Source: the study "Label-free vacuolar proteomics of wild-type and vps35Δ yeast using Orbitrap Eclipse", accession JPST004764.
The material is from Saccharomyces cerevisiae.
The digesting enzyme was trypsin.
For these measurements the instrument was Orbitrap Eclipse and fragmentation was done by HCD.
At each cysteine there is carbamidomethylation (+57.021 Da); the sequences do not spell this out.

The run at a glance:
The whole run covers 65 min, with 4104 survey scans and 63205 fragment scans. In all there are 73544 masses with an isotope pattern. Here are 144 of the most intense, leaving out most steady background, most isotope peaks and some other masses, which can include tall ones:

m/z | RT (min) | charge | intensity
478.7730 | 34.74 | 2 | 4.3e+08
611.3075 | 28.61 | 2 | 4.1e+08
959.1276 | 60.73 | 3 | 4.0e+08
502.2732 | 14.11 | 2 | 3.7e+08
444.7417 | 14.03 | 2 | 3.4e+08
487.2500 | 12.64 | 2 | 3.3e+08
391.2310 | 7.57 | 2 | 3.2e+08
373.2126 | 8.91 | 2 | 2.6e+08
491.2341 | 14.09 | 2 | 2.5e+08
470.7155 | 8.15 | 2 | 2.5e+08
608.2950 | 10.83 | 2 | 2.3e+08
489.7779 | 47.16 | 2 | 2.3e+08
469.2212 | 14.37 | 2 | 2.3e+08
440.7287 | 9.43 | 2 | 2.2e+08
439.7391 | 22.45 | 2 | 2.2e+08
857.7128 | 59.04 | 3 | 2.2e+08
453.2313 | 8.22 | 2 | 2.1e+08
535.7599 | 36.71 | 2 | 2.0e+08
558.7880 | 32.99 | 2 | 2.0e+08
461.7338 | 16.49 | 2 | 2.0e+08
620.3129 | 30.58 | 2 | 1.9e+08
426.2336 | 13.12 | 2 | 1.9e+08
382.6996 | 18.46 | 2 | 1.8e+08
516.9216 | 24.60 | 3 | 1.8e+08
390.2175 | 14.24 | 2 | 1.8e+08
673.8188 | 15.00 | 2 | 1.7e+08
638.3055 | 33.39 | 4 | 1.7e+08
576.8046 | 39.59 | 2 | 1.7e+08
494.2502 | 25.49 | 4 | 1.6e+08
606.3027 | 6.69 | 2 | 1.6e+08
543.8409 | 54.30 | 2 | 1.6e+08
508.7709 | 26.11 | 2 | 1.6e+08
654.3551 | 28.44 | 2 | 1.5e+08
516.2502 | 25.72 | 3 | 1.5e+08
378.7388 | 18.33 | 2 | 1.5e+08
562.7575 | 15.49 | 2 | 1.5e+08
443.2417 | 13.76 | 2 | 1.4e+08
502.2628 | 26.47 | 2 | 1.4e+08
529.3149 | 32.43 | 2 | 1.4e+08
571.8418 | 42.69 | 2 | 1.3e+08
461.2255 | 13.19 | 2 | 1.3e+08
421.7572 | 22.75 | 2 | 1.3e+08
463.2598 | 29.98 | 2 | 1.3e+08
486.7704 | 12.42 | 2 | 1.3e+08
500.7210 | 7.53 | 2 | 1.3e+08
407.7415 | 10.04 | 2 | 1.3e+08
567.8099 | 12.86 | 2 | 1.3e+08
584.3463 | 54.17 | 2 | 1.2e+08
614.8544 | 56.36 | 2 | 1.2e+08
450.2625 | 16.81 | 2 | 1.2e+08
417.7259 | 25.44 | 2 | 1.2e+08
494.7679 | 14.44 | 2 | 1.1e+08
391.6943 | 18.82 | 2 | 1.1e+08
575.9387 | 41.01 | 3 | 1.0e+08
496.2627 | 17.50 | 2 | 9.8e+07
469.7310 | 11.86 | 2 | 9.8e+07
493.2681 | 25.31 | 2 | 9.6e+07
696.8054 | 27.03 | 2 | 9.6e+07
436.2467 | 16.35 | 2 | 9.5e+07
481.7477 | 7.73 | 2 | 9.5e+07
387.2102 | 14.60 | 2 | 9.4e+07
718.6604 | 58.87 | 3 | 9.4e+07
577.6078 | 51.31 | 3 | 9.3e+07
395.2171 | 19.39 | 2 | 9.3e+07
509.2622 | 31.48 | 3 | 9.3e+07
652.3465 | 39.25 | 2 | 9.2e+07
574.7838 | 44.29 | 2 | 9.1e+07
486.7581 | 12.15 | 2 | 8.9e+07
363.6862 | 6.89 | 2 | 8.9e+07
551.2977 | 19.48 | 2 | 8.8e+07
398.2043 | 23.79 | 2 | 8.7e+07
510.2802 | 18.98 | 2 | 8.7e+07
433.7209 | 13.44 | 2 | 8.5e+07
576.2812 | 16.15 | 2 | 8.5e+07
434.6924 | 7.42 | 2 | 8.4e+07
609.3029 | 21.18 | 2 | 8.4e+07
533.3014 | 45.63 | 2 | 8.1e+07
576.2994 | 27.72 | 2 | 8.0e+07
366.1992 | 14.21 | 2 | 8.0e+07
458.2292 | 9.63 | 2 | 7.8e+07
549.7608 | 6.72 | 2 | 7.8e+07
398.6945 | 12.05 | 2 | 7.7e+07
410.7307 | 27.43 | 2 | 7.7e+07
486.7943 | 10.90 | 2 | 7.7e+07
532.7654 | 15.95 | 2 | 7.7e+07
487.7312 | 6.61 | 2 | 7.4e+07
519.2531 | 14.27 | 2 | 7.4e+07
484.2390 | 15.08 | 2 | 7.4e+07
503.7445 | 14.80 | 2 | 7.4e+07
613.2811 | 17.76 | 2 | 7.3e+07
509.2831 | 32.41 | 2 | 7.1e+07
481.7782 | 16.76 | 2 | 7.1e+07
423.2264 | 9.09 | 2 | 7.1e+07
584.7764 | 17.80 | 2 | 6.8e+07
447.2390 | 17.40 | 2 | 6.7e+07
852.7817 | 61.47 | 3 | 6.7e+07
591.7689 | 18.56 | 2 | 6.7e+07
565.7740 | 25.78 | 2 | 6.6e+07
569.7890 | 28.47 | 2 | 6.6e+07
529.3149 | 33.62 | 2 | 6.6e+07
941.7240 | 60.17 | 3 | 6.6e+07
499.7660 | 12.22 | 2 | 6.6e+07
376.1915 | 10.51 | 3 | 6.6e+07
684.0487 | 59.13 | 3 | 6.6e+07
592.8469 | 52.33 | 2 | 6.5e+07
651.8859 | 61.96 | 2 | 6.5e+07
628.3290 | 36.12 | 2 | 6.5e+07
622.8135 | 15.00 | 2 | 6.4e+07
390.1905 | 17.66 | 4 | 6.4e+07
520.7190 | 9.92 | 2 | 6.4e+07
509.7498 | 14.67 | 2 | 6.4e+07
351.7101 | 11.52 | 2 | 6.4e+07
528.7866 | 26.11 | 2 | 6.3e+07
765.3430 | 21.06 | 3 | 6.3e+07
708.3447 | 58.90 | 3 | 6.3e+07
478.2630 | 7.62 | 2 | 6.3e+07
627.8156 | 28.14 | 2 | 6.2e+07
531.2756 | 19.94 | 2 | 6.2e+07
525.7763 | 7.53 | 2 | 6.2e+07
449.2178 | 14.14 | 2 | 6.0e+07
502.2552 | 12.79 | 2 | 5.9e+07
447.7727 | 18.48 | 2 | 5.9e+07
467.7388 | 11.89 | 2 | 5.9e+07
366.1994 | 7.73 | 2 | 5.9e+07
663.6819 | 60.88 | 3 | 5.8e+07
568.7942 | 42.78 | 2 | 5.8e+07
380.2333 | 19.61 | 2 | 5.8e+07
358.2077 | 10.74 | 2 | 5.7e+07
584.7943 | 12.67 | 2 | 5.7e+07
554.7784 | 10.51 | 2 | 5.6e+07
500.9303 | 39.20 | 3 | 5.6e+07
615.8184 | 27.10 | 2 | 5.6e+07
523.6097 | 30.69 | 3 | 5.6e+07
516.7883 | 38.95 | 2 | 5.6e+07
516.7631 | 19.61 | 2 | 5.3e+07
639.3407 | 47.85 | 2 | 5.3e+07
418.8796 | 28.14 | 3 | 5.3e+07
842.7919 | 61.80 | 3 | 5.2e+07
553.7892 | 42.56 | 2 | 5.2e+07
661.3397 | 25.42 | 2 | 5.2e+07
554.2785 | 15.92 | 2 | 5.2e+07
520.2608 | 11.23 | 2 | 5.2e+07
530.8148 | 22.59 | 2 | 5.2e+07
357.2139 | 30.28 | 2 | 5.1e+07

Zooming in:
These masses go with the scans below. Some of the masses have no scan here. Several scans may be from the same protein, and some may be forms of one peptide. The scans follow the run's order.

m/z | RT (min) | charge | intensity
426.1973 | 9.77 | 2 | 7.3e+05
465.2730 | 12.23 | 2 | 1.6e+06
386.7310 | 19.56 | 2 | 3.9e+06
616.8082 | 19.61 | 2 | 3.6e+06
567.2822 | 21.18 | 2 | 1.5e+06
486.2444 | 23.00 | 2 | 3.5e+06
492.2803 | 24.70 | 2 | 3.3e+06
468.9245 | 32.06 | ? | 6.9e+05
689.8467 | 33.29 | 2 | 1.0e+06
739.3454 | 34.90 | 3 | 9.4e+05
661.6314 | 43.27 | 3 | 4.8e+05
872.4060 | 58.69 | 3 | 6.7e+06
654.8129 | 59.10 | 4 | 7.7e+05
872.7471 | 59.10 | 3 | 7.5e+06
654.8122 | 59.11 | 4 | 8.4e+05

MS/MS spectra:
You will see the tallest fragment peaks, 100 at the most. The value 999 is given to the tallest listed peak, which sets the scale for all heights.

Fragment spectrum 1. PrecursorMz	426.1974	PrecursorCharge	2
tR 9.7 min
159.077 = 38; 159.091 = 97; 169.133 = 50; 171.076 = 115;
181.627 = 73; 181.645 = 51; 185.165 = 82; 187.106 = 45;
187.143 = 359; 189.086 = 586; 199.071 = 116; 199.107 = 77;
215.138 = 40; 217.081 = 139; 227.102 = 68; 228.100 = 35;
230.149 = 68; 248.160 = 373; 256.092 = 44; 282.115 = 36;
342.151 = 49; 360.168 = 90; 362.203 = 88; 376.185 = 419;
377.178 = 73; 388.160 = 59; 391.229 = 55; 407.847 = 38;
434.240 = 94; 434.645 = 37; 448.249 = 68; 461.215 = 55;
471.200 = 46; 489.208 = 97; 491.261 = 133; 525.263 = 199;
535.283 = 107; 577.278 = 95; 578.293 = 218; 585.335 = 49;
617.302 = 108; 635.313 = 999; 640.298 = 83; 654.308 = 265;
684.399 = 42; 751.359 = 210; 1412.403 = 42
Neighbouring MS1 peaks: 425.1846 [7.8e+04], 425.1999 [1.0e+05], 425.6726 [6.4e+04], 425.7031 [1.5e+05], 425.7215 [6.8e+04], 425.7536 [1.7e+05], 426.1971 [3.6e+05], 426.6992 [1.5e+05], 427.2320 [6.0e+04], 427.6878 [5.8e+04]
Call: DTGSGWTK
Estimated confidence: very strong
From: Protein BZZ1 (BZZ1, P38822)
Annotated peaks: internal TG = 159.077, immonium W = 159.091, a2 = 189.086, b2-H2O = 199.071, b2 = 217.081, y2-H2O = 230.149, y2 = 248.160, b3-H2O = 256.092, y7-NH3++ = 360.168, internal GSGW = 388.160, y3 = 434.240, y4 = 491.261, y5 = 578.293, y6-H2O = 617.302, y6 = 635.313
Likely co-fragmented peptide: VPEYSGAK (2+), giving y4 = 362.203, y5 = 525.263, y6 = 654.308, y7 = 751.359

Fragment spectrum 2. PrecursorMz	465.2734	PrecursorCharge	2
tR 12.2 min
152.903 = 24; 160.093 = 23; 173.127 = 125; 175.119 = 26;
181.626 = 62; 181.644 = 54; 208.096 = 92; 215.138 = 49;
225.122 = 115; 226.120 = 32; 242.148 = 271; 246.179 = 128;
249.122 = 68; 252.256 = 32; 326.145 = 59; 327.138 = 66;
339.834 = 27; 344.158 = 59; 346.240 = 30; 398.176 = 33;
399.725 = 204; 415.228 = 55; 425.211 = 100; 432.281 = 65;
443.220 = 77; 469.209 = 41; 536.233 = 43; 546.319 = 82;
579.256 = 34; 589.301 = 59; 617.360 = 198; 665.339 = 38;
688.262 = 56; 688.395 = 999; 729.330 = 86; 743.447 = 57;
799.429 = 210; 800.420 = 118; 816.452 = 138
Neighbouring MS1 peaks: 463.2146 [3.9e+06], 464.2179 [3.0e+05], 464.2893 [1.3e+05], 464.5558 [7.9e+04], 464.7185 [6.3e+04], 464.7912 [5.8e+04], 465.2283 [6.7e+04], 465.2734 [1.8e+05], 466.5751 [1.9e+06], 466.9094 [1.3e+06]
Call: LQAANSVVK
Estimated confidence: very strong
From: Protein BZZ1 (BZZ1, P38822)
Annotated peaks: b2-NH3 = 225.122, b2 = 242.148, y2 = 246.179, y8-H2O++ = 399.725, y4 = 432.281, y5 = 546.319, y6 = 617.360, y7 = 688.395, y8-NH3 = 799.429, y8 = 816.452

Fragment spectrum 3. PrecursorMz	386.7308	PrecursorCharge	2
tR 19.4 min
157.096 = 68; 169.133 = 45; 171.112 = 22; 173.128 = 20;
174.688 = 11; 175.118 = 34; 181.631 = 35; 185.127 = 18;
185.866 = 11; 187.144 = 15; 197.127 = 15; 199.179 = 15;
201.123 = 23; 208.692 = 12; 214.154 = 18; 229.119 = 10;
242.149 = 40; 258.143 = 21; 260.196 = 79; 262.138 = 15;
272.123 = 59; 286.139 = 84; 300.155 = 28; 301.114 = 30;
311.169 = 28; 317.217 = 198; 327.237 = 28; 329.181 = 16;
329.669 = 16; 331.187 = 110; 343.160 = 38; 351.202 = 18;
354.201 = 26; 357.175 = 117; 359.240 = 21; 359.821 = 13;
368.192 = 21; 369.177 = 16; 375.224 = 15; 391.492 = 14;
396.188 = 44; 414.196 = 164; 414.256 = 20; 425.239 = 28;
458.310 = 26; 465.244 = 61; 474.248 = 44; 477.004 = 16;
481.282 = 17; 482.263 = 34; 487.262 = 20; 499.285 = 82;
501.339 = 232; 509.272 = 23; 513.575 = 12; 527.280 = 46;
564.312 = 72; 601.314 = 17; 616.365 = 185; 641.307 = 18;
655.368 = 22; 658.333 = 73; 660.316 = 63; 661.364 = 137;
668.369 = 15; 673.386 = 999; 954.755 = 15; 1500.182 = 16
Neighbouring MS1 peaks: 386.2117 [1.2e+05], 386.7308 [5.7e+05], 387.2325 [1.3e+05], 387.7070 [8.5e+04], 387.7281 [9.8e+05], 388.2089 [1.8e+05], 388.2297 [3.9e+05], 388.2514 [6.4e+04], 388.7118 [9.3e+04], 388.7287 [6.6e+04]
Call: VGDLAGIK
Estimated confidence: very strong
From: Alcohol dehydrogenase 3, mitochondrial (ADH3, P07246)
Annotated peaks: b2 = 157.096, internal GI = 171.112, internal LA = 185.127, internal DL-CO = 201.123, internal DL = 229.119, internal LAG = 242.149, y2 = 260.196, b3 = 272.123, internal GDL = 286.139, internal DLA = 300.155, y3 = 317.217, internal GDLA = 357.175, y5 = 501.339, y6 = 616.365, y7 = 673.386

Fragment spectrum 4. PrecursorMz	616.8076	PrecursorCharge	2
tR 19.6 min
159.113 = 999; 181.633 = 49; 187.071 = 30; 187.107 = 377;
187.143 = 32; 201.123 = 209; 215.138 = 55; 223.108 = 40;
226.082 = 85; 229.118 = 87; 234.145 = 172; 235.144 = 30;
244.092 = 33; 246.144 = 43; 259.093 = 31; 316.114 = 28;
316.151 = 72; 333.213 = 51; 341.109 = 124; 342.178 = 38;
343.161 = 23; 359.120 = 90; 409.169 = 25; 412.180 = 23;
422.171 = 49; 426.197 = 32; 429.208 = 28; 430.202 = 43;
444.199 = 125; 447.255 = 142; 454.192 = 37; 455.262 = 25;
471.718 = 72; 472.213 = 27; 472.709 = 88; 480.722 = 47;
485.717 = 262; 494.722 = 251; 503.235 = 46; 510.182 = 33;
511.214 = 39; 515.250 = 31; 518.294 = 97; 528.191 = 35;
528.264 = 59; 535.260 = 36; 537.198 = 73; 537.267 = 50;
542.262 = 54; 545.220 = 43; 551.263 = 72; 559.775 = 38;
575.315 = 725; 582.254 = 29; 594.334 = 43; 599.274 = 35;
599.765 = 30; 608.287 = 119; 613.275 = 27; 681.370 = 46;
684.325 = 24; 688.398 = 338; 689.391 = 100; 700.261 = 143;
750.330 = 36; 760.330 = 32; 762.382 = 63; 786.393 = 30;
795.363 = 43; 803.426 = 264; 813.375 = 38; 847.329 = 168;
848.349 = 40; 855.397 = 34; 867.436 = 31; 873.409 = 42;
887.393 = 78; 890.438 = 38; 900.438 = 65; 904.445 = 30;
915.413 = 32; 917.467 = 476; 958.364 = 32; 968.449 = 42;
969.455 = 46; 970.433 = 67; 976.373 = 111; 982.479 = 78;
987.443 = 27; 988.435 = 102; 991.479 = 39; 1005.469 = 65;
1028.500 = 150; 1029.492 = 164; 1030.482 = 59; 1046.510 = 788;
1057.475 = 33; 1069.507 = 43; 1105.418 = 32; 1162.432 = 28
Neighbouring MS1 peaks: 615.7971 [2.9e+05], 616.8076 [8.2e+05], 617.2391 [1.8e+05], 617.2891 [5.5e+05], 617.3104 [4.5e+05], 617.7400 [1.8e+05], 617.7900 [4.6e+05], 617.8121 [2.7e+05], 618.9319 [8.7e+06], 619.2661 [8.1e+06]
Call: SVENDLGANVSK
Estimated confidence: very strong
From: Protein BZZ1 (BZZ1, P38822)
Annotated peaks: a2 = 159.113, b2 = 187.107, internal VE-CO = 201.123, internal EN-H2O = 226.082, internal VE = 229.118, y2 = 234.145, internal EN = 244.092, b3 = 316.151, y3 = 333.213, internal END-H2O = 341.109, internal GANV = 342.178, internal VEN = 343.161, internal END = 359.120, b4-H2O = 412.180, y4 = 447.255, y10-NH3++ = 515.250, y5 = 518.294, b5-NH3 = 528.191, b5 = 545.220, y6 = 575.315, y7 = 688.398, y8-NH3 = 786.393, y8 = 803.426, y9-NH3 = 900.438, y9 = 917.467, y10-H2O = 1028.500, y10-NH3 = 1029.492, y10 = 1046.510

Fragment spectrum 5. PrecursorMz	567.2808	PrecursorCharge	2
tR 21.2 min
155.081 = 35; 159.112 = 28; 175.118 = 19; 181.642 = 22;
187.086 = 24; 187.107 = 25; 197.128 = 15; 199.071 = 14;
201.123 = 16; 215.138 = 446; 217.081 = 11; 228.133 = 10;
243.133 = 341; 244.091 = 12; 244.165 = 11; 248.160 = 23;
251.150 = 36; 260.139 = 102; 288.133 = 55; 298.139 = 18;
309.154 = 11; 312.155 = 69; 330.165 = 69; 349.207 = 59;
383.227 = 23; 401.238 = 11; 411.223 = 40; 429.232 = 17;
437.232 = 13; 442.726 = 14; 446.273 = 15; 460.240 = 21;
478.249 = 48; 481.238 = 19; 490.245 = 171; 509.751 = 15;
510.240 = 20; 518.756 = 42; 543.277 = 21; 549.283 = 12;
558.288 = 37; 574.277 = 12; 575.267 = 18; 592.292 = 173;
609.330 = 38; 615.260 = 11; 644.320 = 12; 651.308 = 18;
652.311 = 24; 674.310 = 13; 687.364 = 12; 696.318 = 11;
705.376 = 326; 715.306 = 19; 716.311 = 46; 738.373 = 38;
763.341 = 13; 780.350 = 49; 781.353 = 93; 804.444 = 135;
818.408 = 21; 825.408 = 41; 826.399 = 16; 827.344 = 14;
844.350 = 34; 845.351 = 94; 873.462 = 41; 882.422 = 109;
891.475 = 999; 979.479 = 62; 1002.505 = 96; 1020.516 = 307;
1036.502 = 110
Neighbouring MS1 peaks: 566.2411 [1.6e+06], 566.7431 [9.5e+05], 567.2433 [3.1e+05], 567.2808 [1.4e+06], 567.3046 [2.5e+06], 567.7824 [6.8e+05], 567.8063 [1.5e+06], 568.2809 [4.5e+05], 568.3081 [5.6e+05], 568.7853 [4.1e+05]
Call: PGPGSEYSLAR
Estimated confidence: very strong
From: Serine/threonine-protein kinase PTK2/STK2 (PTK2, P47116)
Annotated peaks: b2 = 155.081, y1 = 175.118, b4 = 309.154, y4 = 446.273, y9-H2O++ = 481.238, y9++ = 490.245, y10-H2O++ = 509.751, y10-NH3++ = 510.240, y10++ = 518.756, y5 = 609.330, y6 = 738.373, y7 = 825.408, y8 = 882.422, y9 = 979.479, y10 = 1036.502

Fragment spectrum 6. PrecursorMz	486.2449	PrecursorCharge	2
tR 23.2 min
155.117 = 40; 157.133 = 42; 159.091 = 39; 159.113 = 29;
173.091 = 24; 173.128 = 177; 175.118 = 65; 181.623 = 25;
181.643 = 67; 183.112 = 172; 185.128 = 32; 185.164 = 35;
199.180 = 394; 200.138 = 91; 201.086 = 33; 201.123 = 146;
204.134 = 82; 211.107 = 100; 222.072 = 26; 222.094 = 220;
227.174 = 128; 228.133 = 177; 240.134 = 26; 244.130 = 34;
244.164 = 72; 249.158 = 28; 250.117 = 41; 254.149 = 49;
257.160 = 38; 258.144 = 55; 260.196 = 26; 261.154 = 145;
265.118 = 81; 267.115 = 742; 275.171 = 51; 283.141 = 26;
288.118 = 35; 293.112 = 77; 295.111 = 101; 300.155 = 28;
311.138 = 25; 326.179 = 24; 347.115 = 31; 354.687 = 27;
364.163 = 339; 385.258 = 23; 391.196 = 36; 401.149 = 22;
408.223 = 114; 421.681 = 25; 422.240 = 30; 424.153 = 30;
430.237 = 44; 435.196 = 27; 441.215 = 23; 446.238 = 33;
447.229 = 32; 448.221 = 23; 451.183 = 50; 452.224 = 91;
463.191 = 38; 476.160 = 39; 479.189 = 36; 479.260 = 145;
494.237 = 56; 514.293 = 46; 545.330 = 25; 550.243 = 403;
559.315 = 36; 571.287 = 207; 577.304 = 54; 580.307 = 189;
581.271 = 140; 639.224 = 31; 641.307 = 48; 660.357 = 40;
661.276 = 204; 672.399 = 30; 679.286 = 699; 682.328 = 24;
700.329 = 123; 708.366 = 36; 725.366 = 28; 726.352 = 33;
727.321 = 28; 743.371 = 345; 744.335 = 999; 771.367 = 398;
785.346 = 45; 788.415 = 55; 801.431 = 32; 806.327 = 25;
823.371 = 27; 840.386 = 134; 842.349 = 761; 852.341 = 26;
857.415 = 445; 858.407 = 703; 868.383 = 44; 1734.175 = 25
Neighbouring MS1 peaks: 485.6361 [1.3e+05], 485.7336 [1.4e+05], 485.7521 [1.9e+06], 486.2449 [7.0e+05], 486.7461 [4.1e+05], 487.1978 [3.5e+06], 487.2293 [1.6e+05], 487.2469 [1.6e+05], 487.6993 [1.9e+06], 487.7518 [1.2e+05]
Call: LSAEYFNK
Estimated confidence: very strong
From: Protein BZZ1 (BZZ1, P38822)
Annotated peaks: a2 = 173.128, b2-H2O = 183.112, b2 = 201.123, y2-NH3 = 244.130, a3 = 244.164, b3-H2O = 254.149, y2 = 261.154, internal SAE = 288.118, y3-NH3 = 391.196, y3 = 408.223, internal SAEY = 451.183, y4 = 571.287, y5 = 700.329, y6 = 771.367, y7-H2O = 840.386

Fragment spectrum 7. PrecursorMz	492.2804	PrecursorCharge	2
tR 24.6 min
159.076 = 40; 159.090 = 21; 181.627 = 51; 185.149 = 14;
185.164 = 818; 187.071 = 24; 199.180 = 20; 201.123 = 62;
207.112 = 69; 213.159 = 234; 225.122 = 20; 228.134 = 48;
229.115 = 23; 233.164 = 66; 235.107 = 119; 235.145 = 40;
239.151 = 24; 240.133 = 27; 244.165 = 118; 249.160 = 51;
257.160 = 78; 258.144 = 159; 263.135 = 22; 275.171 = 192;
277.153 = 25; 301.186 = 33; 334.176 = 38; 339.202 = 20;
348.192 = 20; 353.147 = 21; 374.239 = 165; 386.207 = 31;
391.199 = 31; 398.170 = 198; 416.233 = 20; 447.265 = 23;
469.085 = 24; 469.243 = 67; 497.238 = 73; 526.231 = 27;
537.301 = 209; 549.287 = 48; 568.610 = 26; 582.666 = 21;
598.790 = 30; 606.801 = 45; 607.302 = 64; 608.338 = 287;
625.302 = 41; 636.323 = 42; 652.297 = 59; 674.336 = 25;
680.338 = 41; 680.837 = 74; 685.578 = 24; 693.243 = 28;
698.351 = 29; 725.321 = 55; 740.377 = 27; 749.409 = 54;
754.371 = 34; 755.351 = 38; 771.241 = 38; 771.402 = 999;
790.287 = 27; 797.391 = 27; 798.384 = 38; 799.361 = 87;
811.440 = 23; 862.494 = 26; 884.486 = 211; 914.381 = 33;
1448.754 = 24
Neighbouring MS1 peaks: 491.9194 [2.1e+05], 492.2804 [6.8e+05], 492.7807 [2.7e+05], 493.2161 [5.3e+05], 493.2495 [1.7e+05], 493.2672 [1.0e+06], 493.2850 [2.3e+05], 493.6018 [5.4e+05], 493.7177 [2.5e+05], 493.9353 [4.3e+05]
Call: VLYAYVQK
Estimated confidence: very strong
From: Protein BZZ1 (BZZ1, P38822)
Annotated peaks: a2 = 185.164, internal YA-CO = 207.112, b2 = 213.159, internal VQ = 228.134, internal YA = 235.107, internal LY-CO = 249.160, y2-H2O = 257.160, y2-NH3 = 258.144, y2 = 275.171, internal LY = 277.153, internal AYV = 334.176, internal LYA = 348.192, y3 = 374.239, y6++ = 386.207, internal YVQ = 391.199, internal YAY = 398.170, internal YAYV = 497.238, y4 = 537.301, y5 = 608.338, y6-NH3 = 754.371, y6 = 771.402, y7 = 884.486

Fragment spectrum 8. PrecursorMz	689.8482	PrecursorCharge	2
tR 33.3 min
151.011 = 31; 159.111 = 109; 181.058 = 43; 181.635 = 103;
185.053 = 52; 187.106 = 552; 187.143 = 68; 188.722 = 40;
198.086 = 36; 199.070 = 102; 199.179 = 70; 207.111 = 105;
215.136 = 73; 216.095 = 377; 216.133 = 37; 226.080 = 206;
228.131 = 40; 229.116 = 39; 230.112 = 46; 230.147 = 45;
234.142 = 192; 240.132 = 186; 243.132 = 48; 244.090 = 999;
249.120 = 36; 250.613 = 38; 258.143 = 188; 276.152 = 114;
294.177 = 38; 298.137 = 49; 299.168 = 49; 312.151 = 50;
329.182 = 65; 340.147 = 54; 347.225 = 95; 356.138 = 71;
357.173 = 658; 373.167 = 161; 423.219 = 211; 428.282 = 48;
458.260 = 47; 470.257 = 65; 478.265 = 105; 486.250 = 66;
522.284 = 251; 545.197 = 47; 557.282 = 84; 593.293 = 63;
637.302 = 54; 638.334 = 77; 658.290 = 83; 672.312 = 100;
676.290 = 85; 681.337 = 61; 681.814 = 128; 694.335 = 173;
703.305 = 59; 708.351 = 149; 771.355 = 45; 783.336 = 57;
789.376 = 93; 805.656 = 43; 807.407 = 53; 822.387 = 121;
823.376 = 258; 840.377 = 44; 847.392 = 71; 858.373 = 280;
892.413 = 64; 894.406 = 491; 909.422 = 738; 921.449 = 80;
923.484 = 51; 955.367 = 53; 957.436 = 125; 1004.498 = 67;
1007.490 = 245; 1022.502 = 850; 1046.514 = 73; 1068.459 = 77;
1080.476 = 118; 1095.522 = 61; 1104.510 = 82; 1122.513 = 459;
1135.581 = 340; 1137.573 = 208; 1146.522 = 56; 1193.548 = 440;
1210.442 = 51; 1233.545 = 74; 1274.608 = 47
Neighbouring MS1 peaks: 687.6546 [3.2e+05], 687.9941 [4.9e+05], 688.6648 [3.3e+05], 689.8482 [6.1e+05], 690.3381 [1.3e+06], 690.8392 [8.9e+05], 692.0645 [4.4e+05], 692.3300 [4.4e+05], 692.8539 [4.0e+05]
Call: NEILSQTDMISK
Estimated confidence: very strong
From: Protein BZZ1 (BZZ1, P38822)
Annotated peaks: internal EI-CO = 215.136, a2 = 216.095, y2-H2O = 216.133, b2-H2O = 226.080, internal QT = 230.112, y2 = 234.142, internal EI = 243.132, b2 = 244.090, a3 = 329.182, b3-NH3 = 340.147, y3 = 347.225, b3 = 357.173, b4 = 470.257, y4 = 478.265, b5 = 557.282, y5 = 593.293, p-NH3++ = 681.337, y6 = 694.335, y7 = 822.387, y8 = 909.422, y9-H2O = 1004.498, y9 = 1022.502, y10 = 1135.581

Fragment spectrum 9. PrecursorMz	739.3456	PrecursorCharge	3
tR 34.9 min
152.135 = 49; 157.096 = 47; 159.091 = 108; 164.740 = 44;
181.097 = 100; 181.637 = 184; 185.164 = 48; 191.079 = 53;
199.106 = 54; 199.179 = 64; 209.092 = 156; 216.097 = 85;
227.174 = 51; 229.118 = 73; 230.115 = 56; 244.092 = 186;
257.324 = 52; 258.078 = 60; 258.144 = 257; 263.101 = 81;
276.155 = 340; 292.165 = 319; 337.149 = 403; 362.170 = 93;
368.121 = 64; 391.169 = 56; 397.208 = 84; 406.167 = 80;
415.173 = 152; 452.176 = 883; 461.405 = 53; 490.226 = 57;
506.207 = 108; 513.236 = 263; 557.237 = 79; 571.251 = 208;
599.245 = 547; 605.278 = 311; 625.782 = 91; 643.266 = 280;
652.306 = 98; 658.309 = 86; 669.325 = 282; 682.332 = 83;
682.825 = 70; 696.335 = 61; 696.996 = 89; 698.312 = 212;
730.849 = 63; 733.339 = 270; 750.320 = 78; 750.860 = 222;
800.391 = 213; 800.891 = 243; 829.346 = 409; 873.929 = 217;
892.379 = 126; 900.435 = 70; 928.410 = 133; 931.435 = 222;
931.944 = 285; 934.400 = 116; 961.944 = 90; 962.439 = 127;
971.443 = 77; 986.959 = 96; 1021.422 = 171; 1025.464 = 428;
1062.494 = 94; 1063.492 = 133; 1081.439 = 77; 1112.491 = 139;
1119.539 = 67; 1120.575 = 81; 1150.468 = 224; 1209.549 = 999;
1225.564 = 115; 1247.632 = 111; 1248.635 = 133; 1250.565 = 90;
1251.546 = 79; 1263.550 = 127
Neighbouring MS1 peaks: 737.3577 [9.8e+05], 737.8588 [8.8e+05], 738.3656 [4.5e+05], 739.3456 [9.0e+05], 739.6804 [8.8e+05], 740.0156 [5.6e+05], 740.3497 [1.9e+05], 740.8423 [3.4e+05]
Call: EPQDFVYKPSPVWHDDEK
Estimated confidence: very strong
From: Protein BZZ1 (BZZ1, P38822)
Annotated peaks: immonium W = 159.091, a2 = 199.106, b2-H2O = 209.092, internal QD-CO = 216.097, internal QD = 244.092, y2-H2O = 258.144, internal DF = 263.101, y2 = 276.155, internal YK = 292.165, b3-H2O = 337.149, internal DFV = 362.170, internal HDD = 368.121, y6-H2O++ = 406.167, y6++ = 415.173, b4-H2O = 452.176, internal QDFV = 490.226, y4 = 506.207, y8++ = 513.236, b5-H2O = 599.245, y10++ = 605.278, y5 = 643.266, y11++ = 669.325, y17+++ = 696.335, b6-H2O = 698.312, p-H2O+++ = 733.339, internal PVWHDD = 750.320, y12++ = 750.860, y13++ = 800.391, y13++ isotope = 800.891, y6 = 829.346, y14++ = 873.929, y7 = 928.410, y15++ = 931.435, y15++ isotope = 931.944, b16-H2O++ = 961.944, b16-H2O++ isotope = 962.439, y16-NH3++ = 986.959, y8 = 1025.464, y9 = 1112.491, y10 = 1209.549

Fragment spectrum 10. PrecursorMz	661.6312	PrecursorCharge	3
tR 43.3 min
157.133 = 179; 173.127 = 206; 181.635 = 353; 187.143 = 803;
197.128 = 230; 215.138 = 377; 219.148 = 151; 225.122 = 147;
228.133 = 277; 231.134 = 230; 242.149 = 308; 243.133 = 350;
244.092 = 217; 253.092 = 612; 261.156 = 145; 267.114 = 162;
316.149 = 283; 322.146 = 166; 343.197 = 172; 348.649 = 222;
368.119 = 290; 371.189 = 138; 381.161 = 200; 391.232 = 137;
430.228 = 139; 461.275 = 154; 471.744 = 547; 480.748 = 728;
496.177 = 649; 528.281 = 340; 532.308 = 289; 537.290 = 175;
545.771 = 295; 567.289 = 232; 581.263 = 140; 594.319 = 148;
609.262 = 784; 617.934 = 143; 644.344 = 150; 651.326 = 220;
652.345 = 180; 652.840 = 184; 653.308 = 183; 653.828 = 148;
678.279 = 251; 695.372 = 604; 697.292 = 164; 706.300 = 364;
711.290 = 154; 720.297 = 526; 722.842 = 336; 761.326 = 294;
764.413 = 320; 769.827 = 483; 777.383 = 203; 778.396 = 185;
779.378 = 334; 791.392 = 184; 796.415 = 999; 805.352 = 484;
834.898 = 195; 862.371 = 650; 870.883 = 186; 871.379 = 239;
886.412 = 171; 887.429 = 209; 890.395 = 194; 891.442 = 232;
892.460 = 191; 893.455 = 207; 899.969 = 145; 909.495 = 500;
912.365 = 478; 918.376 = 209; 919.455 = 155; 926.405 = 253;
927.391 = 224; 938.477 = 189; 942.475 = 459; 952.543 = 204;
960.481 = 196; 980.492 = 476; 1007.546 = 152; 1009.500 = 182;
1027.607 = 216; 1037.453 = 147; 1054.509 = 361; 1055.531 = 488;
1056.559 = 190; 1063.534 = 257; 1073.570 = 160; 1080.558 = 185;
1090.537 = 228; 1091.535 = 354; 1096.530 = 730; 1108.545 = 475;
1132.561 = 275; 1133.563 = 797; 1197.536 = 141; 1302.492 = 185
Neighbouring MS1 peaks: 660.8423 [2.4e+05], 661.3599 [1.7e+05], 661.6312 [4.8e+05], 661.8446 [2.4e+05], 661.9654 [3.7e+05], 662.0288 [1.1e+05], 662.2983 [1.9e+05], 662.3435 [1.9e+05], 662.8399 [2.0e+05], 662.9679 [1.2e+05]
Call: DHDQLSTDFENHVANQL
Estimated confidence: very strong
From: Protein BZZ1 (BZZ1, P38822)
Annotated peaks: y2-H2O = 242.149, y2-NH3 = 243.133, b2 = 253.092, b6++ = 348.649, b3 = 368.119, internal QLST = 430.228, b4 = 496.177, a5 = 581.263, b5 = 609.262, b6-H2O = 678.279, b12-H2O++ = 711.290, b12++ = 720.297, b13-NH3++ = 761.326, b13++ = 769.827, y7-NH3 = 778.396, b14++ = 805.352, b15++ = 862.371, b8 = 912.365, b16++ = 926.405, y9-NH3 = 1054.509

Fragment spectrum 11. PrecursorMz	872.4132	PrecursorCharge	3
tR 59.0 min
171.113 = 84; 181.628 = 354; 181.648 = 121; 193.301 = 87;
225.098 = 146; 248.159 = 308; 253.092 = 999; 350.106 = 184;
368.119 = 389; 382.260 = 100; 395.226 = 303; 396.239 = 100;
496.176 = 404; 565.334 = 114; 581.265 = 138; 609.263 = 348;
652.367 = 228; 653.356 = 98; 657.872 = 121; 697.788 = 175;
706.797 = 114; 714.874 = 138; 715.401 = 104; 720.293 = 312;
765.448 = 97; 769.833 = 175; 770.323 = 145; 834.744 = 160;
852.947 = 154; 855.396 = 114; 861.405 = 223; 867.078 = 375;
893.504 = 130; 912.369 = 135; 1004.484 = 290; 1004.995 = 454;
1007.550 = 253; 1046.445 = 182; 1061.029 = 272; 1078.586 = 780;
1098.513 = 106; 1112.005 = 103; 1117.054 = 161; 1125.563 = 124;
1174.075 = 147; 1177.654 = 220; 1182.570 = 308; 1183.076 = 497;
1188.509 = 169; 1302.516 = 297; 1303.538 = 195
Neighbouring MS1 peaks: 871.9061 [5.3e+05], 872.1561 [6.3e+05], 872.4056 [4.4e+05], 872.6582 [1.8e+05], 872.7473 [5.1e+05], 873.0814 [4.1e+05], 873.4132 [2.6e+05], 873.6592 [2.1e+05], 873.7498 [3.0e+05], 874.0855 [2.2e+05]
Call: DHNQLSTDFENHVANQLSGLFTK
Estimated confidence: strong
From: a variant or close relative of Protein BZZ1 (BZZ1, P38822)
Annotated peaks: internal VA = 171.113, a2 = 225.098, y2 = 248.159, b2 = 253.092, b3-NH3 = 350.106, y3 = 395.226, y5 = 565.334, y6 = 652.367, y13++ = 714.874, y7 = 765.448, y15++ = 852.947, y8 = 893.504, y18++ = 1004.484, y9 = 1007.550, y19++ = 1061.029, y10 = 1078.586, y11 = 1177.654

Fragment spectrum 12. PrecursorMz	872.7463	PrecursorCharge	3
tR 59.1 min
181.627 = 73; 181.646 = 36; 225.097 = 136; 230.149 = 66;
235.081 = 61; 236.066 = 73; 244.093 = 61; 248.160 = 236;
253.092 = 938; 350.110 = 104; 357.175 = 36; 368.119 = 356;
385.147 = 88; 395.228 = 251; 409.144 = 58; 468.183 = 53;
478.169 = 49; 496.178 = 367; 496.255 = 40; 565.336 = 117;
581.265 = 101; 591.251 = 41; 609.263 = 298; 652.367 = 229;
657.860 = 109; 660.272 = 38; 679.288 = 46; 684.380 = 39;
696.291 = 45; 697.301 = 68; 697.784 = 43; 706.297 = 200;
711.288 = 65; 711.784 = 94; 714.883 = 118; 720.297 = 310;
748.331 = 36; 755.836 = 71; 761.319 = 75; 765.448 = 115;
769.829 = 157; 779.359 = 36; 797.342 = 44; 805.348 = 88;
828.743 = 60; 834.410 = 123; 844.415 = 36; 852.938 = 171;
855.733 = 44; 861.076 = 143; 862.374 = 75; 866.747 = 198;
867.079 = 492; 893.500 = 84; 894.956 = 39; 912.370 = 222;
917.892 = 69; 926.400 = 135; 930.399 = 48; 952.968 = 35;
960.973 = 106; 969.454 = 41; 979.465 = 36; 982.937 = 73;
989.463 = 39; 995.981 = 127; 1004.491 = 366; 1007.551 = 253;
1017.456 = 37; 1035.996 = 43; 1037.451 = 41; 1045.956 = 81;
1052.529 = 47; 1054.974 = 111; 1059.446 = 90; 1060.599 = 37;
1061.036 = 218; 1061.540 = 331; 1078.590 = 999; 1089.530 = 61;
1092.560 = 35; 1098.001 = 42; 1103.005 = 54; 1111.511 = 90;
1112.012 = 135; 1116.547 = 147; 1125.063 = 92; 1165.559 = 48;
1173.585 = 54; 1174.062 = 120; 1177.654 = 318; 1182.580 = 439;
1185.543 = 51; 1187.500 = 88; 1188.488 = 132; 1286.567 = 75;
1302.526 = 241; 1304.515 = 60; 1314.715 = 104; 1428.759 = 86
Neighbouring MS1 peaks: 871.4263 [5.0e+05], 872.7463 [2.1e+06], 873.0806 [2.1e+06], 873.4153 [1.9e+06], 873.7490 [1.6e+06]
Against scan 10, this peptide measures about 633.35 Da heavier. The peaks in common include that scan's b4, b5, b8, b12++, b13++, b14++, b15++ and b16++.
Call: DHDQLSTDFENHVANQLSGLFTK
Estimated confidence: very strong
From: Protein BZZ1 (BZZ1, P38822)
Annotated peaks: a2 = 225.097, y2-H2O = 230.149, b2-H2O = 235.081, internal DQ = 244.093, y2 = 248.160, b2 = 253.092, b3-H2O = 350.110, internal DQL = 357.175, b3 = 368.119, y3 = 395.228, a4 = 468.183, b4-H2O = 478.169, b4 = 496.178, y5 = 565.336, a5 = 581.265, b5-H2O = 591.251, b5 = 609.263, y6 = 652.367, y12++ = 657.860, b6 = 696.291, b12-H2O++ = 711.288, b12-NH3++ = 711.784, y13++ = 714.883, b12++ = 720.297, b13-NH3++ = 761.319, y7 = 765.448, b13++ = 769.829, b7 = 797.342, b14++ = 805.348, y22+++ = 834.410, y15-NH3++ = 844.415, y15++ = 852.938, b15++ = 862.374, p-H2O+++ = 866.747, p-NH3+++ = 867.079, y8 = 893.500, b8 = 912.370, b16-NH3++ = 917.892, b16++ = 926.400, y17++ = 960.973, b17++ = 982.937, y18-NH3++ = 995.981, y18++ = 1004.491, y9 = 1007.551, b18-H2O++ = 1017.456, b19-H2O++ = 1045.956, y19-NH3++ = 1052.529, b19++ = 1054.974, b9 = 1059.446, y19++ = 1061.036, y19++ isotope = 1061.540, y10 = 1078.590, b20-NH3++ = 1103.005, b20++ = 1111.511, b20++ isotope = 1112.012, y20-NH3++ = 1116.547, y20++ = 1125.063, y21-H2O++ = 1173.585, y21-NH3++ = 1174.062, y11 = 1177.654, y21++ = 1182.580, b10 = 1188.488, b11 = 1302.526, y12 = 1314.715, y13 = 1428.759

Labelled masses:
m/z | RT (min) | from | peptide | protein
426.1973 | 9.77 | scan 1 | DTGSGWTK | BZZ1
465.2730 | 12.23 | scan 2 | LQAANSVVK | BZZ1
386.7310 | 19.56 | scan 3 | VGDLAGIK | ADH3
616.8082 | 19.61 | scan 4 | SVENDLGANVSK | BZZ1
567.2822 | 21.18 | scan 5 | PGPGSEYSLAR | PTK2
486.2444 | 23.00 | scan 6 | LSAEYFNK | BZZ1
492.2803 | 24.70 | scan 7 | VLYAYVQK | BZZ1
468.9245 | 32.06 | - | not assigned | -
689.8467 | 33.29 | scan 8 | NEILSQTDMISK | BZZ1
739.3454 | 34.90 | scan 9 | EPQDFVYKPSPVWHDDEK | BZZ1
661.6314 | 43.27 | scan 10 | DHDQLSTDFENHVANQL | BZZ1
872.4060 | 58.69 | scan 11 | DHNQLSTDFENHVANQLSGLFTK | a variant or close relative of BZZ1
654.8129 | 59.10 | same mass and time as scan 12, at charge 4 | DHDQLSTDFENHVANQLSGLFTK | BZZ1
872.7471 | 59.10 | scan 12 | DHDQLSTDFENHVANQLSGLFTK | BZZ1
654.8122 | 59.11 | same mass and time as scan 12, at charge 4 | DHDQLSTDFENHVANQLSGLFTK | BZZ1

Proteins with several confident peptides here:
- Scans 1, 2, 4, 6, 7, 8, 9, 10, 11 and 12: 10 peptides of Protein BZZ1 (BZZ1, P38822) or of its close relatives.